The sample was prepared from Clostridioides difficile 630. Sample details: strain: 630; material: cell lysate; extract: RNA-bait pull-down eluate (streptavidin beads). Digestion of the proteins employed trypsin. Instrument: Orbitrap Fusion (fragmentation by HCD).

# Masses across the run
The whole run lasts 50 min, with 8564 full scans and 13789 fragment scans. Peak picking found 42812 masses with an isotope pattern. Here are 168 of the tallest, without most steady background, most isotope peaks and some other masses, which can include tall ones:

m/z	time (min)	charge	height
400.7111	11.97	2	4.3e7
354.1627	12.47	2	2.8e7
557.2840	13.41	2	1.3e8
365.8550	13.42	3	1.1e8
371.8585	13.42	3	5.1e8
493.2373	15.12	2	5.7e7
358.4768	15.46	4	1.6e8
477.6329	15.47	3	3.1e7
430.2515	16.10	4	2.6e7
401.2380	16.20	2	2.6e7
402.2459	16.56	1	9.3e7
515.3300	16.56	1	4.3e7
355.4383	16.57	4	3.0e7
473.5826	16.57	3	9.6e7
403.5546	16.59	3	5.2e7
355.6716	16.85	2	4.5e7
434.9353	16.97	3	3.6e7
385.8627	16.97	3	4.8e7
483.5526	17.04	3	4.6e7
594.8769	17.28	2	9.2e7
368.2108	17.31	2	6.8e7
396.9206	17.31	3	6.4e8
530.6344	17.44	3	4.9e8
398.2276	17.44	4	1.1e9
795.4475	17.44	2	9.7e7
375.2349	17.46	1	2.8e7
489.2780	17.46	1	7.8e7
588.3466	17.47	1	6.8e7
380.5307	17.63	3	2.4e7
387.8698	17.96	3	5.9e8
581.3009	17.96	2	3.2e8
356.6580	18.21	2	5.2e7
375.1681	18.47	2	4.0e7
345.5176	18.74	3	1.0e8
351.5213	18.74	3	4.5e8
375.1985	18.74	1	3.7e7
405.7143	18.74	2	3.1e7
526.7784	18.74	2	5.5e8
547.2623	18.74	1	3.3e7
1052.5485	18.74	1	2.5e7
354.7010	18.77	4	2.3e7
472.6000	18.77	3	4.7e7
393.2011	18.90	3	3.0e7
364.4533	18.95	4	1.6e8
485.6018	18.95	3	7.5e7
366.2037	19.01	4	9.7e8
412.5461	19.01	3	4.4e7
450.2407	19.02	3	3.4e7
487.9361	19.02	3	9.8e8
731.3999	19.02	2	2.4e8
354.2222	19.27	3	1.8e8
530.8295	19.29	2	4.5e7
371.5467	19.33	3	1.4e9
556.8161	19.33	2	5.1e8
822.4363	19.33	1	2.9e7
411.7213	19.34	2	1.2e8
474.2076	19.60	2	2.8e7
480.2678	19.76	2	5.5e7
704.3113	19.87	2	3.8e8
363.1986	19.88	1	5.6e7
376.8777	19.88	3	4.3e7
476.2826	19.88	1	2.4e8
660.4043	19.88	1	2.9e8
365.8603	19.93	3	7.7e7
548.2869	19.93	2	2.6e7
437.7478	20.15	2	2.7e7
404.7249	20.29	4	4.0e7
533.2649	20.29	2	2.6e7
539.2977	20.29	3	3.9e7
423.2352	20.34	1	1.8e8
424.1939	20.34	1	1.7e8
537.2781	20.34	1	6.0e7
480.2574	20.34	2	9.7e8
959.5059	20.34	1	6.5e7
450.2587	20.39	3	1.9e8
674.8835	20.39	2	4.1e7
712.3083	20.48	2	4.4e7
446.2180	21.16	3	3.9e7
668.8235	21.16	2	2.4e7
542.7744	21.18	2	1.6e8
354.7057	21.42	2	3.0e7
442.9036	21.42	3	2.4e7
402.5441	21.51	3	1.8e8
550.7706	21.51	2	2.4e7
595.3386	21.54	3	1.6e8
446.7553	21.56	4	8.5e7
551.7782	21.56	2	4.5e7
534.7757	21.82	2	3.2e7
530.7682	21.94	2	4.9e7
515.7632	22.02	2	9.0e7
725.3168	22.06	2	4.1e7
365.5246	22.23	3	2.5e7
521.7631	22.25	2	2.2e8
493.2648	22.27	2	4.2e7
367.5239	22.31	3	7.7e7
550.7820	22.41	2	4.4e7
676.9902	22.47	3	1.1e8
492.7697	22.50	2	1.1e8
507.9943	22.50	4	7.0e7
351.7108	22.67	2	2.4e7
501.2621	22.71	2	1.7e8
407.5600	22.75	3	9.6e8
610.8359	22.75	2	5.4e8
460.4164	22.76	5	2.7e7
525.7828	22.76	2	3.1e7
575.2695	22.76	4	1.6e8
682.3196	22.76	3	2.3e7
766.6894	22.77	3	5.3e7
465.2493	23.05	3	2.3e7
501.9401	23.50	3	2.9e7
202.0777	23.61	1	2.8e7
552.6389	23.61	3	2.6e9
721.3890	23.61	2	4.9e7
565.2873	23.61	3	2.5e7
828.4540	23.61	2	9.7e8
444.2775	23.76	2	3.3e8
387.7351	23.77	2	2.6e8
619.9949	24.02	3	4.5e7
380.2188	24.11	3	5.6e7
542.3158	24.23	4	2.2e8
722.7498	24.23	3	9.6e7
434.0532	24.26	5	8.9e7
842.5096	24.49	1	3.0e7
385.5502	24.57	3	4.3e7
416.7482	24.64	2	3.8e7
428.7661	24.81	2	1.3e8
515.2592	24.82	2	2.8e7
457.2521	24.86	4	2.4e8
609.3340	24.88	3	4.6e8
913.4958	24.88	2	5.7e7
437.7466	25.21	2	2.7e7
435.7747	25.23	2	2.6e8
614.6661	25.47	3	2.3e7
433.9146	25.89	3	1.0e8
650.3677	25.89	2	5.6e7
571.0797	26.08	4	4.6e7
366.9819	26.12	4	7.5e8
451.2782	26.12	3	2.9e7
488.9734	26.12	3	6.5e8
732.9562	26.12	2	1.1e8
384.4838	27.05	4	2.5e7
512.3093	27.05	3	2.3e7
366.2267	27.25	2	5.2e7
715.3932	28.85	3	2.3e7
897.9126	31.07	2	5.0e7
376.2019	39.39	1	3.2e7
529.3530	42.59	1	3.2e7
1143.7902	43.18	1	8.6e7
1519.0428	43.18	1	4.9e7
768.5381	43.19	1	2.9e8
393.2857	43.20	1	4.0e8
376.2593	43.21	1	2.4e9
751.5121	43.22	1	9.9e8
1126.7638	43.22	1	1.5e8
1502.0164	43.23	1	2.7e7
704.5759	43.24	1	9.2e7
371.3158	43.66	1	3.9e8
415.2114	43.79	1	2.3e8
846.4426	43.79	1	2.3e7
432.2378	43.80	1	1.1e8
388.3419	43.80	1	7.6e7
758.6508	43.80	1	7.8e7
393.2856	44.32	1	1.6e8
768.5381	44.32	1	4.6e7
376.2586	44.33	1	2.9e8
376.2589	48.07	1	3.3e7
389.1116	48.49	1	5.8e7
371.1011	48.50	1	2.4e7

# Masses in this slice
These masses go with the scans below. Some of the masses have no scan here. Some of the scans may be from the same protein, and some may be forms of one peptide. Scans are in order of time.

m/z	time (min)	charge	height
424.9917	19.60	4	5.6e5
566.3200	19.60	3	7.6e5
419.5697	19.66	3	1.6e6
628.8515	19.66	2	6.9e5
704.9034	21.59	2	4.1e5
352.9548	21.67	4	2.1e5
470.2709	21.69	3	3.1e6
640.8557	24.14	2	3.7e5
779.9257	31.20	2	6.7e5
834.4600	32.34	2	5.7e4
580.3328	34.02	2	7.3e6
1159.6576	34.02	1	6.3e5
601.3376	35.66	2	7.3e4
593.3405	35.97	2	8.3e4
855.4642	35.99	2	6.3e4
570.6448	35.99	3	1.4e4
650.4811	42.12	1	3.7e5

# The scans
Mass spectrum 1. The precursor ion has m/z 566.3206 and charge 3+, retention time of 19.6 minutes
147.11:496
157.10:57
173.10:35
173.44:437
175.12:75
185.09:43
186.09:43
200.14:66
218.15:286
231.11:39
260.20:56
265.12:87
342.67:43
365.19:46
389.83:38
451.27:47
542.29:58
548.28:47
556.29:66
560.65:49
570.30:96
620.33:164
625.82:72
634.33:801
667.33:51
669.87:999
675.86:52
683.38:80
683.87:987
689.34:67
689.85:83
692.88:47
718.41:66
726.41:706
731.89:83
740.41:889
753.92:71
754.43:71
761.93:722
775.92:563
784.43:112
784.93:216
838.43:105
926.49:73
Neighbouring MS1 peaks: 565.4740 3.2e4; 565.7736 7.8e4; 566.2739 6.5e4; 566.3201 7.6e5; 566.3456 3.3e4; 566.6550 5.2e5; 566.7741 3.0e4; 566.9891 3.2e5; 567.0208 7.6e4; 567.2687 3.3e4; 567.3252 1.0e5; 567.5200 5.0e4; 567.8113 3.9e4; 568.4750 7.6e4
Call: GVQRNEIERGQVLAK
ID confidence: 99%
Explained peaks: y1 at 147.11 | y2 at 218.15 | b2 at 157.10 | b6^2 at 342.67 | b10^2 at 570.30 | b11^2 at 634.33 | b12^2 at 683.87 | b13^2 at 740.41 | b14^2 at 775.92 | y2-18 at 200.14 | y13-18^2 at 761.93 | b11-17^2 at 625.82 | b13-17^2 at 731.89 | prec-17^3 at 560.65 | internal GQ at 186.09

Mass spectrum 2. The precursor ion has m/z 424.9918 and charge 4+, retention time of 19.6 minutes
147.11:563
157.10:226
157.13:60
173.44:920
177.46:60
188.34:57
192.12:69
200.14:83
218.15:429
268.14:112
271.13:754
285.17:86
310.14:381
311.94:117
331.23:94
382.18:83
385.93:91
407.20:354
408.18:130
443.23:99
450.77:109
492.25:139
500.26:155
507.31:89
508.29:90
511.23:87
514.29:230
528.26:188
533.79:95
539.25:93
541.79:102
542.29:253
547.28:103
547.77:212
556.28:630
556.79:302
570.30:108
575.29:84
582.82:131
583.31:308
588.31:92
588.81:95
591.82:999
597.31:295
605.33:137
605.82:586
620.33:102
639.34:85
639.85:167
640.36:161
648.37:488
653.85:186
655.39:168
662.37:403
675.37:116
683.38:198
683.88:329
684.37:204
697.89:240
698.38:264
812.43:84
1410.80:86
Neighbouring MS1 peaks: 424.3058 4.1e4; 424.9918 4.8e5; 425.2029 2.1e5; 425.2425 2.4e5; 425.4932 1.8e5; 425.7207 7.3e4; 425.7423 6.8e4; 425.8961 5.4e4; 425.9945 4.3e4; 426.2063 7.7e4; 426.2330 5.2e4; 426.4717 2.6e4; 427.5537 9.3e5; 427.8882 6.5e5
Same neutral mass as scan 1, in a different charge state and at about the same time. The peaks in common include that scan's b2, b10^2, y1 and y2.
Call: GVQRNEIERGQVLAK
ID confidence: 99%
Explained peaks: y1 at 147.11 | y2 at 218.15 | y3 at 331.23 | y8^2 at 450.77 | y9^2 at 507.31 | y13^3 at 514.29 | b2 at 157.10 | b9^2 at 541.79 | b10^2 at 570.30 | y2-18 at 200.14 | y11-17^2 at 620.33 | y12-17^2 at 698.38

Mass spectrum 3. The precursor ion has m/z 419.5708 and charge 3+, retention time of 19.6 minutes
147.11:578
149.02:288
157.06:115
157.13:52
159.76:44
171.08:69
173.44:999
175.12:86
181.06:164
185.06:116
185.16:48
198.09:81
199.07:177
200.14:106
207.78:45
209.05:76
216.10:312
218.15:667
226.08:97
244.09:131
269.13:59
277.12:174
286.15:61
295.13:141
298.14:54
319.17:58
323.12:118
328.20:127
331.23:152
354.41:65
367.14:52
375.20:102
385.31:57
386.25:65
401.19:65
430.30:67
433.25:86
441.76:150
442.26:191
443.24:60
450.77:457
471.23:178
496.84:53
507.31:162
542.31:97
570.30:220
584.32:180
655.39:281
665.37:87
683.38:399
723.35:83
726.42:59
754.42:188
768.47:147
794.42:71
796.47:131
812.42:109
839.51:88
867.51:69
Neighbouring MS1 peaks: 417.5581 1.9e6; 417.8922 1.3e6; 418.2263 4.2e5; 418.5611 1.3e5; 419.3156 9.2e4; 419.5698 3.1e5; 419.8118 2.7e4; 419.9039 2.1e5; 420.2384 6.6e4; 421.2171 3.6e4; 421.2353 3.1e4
Compared with scan 2, the neutral mass is about 440.25 Da lighter. The peaks in common include that scan's y1, y2, y3, y8^2 and y9^2.
Call: NEIERGQVLAK
ID confidence: 99%
Explained peaks: y1 at 147.11 | y2 at 218.15 | y3 at 331.23 | y4 at 430.30 | y7^2 at 386.25 | y8^2 at 450.77 | y9^2 at 507.31 | b2 at 244.09 | y2-18 at 200.14 | y8-18^2 at 441.76 | b2-18 at 226.08 | a2 at 216.10 | internal ERGQ at 471.23

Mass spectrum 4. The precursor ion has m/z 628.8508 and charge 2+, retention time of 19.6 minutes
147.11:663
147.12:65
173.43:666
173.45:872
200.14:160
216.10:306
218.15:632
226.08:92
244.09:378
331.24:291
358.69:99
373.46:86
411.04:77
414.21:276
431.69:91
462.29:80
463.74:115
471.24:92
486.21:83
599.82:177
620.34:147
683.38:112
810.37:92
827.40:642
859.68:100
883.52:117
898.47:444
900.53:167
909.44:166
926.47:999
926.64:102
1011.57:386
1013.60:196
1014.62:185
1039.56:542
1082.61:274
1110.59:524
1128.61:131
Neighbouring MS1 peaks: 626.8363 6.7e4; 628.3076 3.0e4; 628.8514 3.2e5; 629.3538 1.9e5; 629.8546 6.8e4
Same neutral mass as scan 3, at another charge and at about the same time. Shared peaks include that scan's b2, y1, y2 and y3.
Call: NEIERGQVLAK
ID confidence: 99%
Explained peaks: y1 at 147.11 | y2 at 218.15 | y3 at 331.24 | y8 at 900.53 | y9 at 1013.60 | b2 at 244.09 | b7 at 827.40 | b7^2 at 414.21 | b8 at 926.47 | b8^2 at 463.74 | b9 at 1039.56 | b10 at 1110.59 | y2-18 at 200.14 | b2-18 at 226.08 | b7-17 at 810.37 | b8-17 at 909.44 | a2 at 216.10 | a8 at 898.47 | prec-17^2 at 620.34

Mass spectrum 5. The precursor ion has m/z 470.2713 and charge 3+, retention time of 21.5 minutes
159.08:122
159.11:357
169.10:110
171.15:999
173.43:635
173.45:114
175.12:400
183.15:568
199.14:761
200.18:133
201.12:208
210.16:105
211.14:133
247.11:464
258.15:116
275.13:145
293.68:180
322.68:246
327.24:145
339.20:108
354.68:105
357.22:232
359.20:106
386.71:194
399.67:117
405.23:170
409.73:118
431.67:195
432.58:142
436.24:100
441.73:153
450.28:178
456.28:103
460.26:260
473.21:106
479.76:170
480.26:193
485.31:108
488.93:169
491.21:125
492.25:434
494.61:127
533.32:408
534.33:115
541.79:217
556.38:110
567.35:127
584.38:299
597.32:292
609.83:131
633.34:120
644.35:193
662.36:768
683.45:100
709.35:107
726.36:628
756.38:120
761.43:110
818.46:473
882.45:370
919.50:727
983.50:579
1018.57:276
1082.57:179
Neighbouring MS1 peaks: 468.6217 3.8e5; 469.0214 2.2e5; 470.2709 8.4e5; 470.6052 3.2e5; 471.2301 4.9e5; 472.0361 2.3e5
Call: KVVVTGVEM(ox)FRK
ID confidence: 99%
Explained peaks: y3 at 450.28 | y4 at 597.32 | y5 at 726.36 | y7 at 882.45 | y7^2 at 441.73 | y8 at 983.50 | y8^2 at 492.25 | y9 at 1082.57 | y9^2 at 541.79 | b3 at 327.24 | b6 at 584.38 | b7 at 683.45 | b9^2 at 480.26 | y5-64 at 662.36 | y5-18^2 at 354.68 | y6-64 at 761.43 | y7-64 at 818.46 | y7-64^2 at 409.73 | y8-64 at 919.50 | y8-64^2 at 460.26 | y9-64 at 1018.57 | b2-18 at 210.16 | b2-17 at 211.14 | b6-17 at 567.35 | a2 at 200.18 | a6 at 556.38 | internal VTG at 258.15 | internal VVTG at 357.22

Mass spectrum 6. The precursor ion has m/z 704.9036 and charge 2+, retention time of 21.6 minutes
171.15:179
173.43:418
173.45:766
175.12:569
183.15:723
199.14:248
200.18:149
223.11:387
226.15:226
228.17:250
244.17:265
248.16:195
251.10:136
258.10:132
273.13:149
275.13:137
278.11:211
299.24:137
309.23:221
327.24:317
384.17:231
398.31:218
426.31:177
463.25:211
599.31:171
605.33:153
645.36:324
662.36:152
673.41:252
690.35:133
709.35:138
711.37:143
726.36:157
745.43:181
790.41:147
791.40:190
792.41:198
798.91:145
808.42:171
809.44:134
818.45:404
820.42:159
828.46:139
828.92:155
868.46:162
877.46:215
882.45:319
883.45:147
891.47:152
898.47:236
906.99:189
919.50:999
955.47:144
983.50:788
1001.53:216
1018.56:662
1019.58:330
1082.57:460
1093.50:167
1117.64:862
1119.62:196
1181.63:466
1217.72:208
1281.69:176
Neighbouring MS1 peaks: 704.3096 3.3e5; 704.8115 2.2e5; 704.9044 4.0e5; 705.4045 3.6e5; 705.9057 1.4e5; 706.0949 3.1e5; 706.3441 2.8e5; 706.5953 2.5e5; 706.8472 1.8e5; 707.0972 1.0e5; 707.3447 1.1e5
Same neutral mass as scan 5, in a different charge state and at about the same time. The peaks in common include scan 5's b3, y5, y7, y8 and y9.
Call: KVVVTGVEM(ox)FRK
ID confidence: 90%
Explained peaks: y5 at 726.36 | y7 at 882.45 | y8 at 983.50 | y9 at 1082.57 | y10 at 1181.63 | b2 at 228.17 | b3 at 327.24 | b4 at 426.31 | y7-64 at 818.45 | y8-64 at 919.50 | y10-64 at 1117.64 | b3-18 at 309.23 | a2 at 200.18 | a3 at 299.24 | a4 at 398.31

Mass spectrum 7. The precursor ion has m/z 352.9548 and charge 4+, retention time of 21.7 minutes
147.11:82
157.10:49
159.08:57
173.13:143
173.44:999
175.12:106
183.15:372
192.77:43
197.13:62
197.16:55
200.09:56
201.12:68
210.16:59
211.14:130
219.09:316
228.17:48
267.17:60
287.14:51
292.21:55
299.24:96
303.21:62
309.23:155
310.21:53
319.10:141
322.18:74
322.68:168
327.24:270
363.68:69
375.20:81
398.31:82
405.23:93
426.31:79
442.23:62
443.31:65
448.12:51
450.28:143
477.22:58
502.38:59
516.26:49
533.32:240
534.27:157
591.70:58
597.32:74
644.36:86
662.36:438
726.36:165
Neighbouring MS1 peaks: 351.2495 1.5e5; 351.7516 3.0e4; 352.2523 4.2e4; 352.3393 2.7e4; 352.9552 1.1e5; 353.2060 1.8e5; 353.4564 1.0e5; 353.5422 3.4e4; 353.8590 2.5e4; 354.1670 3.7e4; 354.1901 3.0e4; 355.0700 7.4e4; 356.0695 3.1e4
Same neutral mass as scan 5, at another charge and at about the same time. Recurring here: that scan's b3, y3, y4 and y5.
Call: KVVVTGVEM(ox)FRK
ID confidence: 99%
Explained peaks: y1 at 147.11 | y2 at 303.21 | y3 at 450.28 | y4 at 597.32 | y5 at 726.36 | y5^2 at 363.68 | b2 at 228.17 | b3 at 327.24 | b4 at 426.31 | y4-64 at 533.32 | y5-64 at 662.36 | b2-18 at 210.16 | b2-17 at 211.14 | b3-18 at 309.23 | b3-17 at 310.21 | a3 at 299.24 | a4 at 398.31

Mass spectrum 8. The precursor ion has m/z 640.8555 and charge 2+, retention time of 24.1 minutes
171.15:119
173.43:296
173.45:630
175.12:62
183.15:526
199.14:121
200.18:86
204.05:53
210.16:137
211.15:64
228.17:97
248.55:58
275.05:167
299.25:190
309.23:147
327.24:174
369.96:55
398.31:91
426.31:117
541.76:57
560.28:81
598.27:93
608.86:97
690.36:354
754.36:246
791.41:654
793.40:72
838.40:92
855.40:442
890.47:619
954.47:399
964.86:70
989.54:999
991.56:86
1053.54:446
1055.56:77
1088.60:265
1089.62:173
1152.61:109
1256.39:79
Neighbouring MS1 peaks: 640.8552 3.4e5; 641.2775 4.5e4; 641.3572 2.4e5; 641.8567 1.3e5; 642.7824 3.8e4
Relative to scan 7, this peptide measures about 128.09 Da lighter. Recurring here: scan 7's b2, b3 and b4. Shifted by that mass: scan 7's y2 to 175.12 (y1 here), y5 to 598.27 (y4 here).
Call: KVVVTGVEM(ox)FR
ID confidence: 99%
Explained peaks: y1 at 175.12 | y4 at 598.27 | y6 at 754.36 | y7 at 855.40 | y8 at 954.47 | y9 at 1053.54 | y10 at 1152.61 | b2 at 228.17 | b3 at 327.24 | b4 at 426.31 | y6-64 at 690.36 | y7-64 at 791.41 | y8-64 at 890.47 | y9-64 at 989.54 | b2-18 at 210.16 | b2-17 at 211.15 | b3-18 at 309.23 | a2 at 200.18 | a3 at 299.25 | a4 at 398.31 | prec-64^2 at 608.86

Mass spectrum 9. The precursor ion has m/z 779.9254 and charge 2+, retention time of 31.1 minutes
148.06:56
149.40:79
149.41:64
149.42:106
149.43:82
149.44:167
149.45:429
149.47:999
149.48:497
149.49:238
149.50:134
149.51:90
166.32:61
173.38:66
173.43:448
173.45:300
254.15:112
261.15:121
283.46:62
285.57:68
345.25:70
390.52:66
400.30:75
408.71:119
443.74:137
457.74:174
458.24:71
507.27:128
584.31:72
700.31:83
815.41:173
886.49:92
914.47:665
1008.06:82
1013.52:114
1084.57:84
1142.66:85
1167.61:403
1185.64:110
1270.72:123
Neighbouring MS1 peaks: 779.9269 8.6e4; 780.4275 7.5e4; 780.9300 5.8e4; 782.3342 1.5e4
Call: EGGRTVASGVVATIIE
ID confidence: 90%
Explained peaks: y1 at 148.06 | y2 at 261.15 | b9 at 815.41 | b10 at 914.47 | b10^2 at 457.74 | b11 at 1013.52 | b11^2 at 507.27 | b12 at 1084.57 | b13 at 1185.64 | b13-18 at 1167.61 | b13-18^2 at 584.31

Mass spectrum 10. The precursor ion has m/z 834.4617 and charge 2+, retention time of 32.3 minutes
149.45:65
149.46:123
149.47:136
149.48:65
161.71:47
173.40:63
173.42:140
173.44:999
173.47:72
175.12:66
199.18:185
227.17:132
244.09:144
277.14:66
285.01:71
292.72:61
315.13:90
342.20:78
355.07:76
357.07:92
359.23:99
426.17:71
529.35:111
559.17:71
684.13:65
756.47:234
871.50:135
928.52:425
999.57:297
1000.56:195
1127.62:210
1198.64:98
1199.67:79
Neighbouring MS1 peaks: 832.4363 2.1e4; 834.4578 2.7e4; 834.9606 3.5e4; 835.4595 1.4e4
Call: LLDQAQAGDNIGALLR
ID confidence: 99%
Explained peaks: y1 at 175.12 | y5 at 529.35 | y7 at 756.47 | y8 at 871.50 | y9 at 928.52 | y10 at 999.57 | y11 at 1127.62 | y12 at 1198.64 | b2 at 227.17 | b3 at 342.20 | a2 at 199.18 | internal DQ at 244.09 | internal DQA at 315.13

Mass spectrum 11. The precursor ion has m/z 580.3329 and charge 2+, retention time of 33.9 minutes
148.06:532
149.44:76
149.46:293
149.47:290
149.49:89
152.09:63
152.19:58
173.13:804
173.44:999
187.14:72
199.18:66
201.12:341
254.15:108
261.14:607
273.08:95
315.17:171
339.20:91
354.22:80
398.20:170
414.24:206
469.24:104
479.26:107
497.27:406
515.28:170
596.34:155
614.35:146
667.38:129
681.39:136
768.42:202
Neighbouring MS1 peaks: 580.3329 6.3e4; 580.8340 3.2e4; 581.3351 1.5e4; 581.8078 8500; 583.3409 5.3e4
Compared with scan 9, the neutral mass is about 399.18 Da lighter. Recurring here: scan 9's y1 and y2. Moved by the same mass: scan 9's b10 to 515.28 (b6 here), b11 to 614.35 (b7 here).
Call: TVASGVVATIIE
ID confidence: 90%
Explained peaks: y1 at 148.06 | y2 at 261.14 | b2 at 201.12 | b6 at 515.28 | b7 at 614.35 | b3-18 at 254.15 | b5-18 at 398.20 | b6-18 at 497.27 | b7-18 at 596.34 | b8-18 at 667.38 | b9-18 at 768.42 | a2 at 173.13 | internal VASG at 315.17

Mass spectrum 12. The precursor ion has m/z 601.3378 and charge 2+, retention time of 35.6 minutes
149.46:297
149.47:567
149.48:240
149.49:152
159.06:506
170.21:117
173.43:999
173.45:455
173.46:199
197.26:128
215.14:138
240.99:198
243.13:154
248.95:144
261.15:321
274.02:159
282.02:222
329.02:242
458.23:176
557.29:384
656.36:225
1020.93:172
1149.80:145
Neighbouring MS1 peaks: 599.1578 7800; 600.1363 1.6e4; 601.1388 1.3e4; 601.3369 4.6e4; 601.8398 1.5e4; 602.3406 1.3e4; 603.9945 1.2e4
Call: (ac)-TVASGVVATIIE
ID confidence: 35%
Explained peaks: y2 at 261.15 | b2 at 243.13 | b6 at 557.29 | b7 at 656.36 | a2 at 215.14

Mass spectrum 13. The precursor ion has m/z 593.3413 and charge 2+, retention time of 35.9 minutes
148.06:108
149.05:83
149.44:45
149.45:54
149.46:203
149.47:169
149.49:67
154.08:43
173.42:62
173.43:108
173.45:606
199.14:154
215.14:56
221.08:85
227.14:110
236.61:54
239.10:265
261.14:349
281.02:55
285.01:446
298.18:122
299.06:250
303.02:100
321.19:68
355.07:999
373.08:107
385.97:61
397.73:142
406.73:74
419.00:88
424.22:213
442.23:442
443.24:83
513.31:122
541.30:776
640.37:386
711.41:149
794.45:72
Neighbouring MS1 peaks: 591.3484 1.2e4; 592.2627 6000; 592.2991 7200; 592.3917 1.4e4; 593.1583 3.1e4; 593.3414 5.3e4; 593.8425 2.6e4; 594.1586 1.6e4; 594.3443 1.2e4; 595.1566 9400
Against scan 11, the neutral mass is about 26.02 Da heavier. The peaks in common include that scan's y1 and y2. Moved by the same mass: scan 11's b2 to 227.14, b6 to 541.30, b7 to 640.37.
Call: (+26)-TVASGVVATIIE
ID confidence: 90%
Explained peaks: y1 at 148.06 | y2 at 261.14 | b2 at 227.14 | b3 at 298.18 | b5 at 442.23 | b6 at 541.30 | b7 at 640.37 | b8 at 711.41 | b5-18 at 424.22 | b9-18 at 794.45 | a2 at 199.14

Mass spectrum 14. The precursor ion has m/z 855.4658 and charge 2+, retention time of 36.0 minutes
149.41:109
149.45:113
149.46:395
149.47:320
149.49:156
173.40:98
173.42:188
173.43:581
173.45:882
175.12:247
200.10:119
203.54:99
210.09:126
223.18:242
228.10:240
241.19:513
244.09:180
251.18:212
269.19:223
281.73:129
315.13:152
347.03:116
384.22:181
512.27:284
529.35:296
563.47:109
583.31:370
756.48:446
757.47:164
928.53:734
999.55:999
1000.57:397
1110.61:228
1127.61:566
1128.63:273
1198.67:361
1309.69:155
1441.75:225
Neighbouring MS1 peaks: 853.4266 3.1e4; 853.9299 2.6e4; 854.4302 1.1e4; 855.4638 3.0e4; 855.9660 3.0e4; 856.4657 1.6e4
Relative to scan 10, this peptide measures about 42.01 Da heavier. Recurring here: that scan's y1, y5, y7, y9, y10 and y11. Moved by the same mass: that scan's b2 to 269.19, b3 to 384.22.
Call: (ac)-LLDQAQAGDNIGALLR
ID confidence: 85%
Explained peaks: y1 at 175.12 | y5 at 529.35 | y7 at 756.48 | y9 at 928.53 | y10 at 999.55 | y11 at 1127.61 | y12 at 1198.67 | y14 at 1441.75 | b2 at 269.19 | b3 at 384.22 | b4 at 512.27 | b5 at 583.31 | y11-17 at 1110.61 | y13-17 at 1309.69 | b2-18 at 251.18 | a2 at 241.19 | internal QA at 200.10 | internal DQ at 244.09 | internal DQA at 315.13

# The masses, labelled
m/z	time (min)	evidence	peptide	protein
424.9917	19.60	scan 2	GVQRNEIERGQVLAK	tuf1
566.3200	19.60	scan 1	GVQRNEIERGQVLAK	tuf1
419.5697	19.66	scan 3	NEIERGQVLAK	tuf1
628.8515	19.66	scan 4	NEIERGQVLAK	tuf1
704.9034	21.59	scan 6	KVVVTGVEM(ox)FRK	tuf1
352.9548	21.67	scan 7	KVVVTGVEM(ox)FRK	tuf1
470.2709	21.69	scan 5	KVVVTGVEM(ox)FRK	tuf1
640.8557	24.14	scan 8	KVVVTGVEM(ox)FR	tuf1
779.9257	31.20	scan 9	EGGRTVASGVVATIIE	tuf1
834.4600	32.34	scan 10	LLDQAQAGDNIGALLR	tuf1
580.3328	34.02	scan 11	TVASGVVATIIE	tuf1
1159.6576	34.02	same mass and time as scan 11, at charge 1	TVASGVVATIIE	tuf1
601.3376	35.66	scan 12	(ac)-TVASGVVATIIE (only a guess)	tuf1, if the peptide is right
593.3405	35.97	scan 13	(+26)-TVASGVVATIIE	tuf1
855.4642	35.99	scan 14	(ac)-LLDQAQAGDNIGALLR	tuf1
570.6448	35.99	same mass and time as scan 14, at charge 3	(ac)-LLDQAQAGDNIGALLR	tuf1
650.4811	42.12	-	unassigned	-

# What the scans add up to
- Scans 1, 2, 3, 4, 5, 6, 7, 8, 9, 10, 11, 13 and 14: 7 peptides of Elongation factor Tu (tuf1, Q18CE4). These scans cover residues 256-298 and 382-397 of its 397 residues. Scan 12 may belong here too.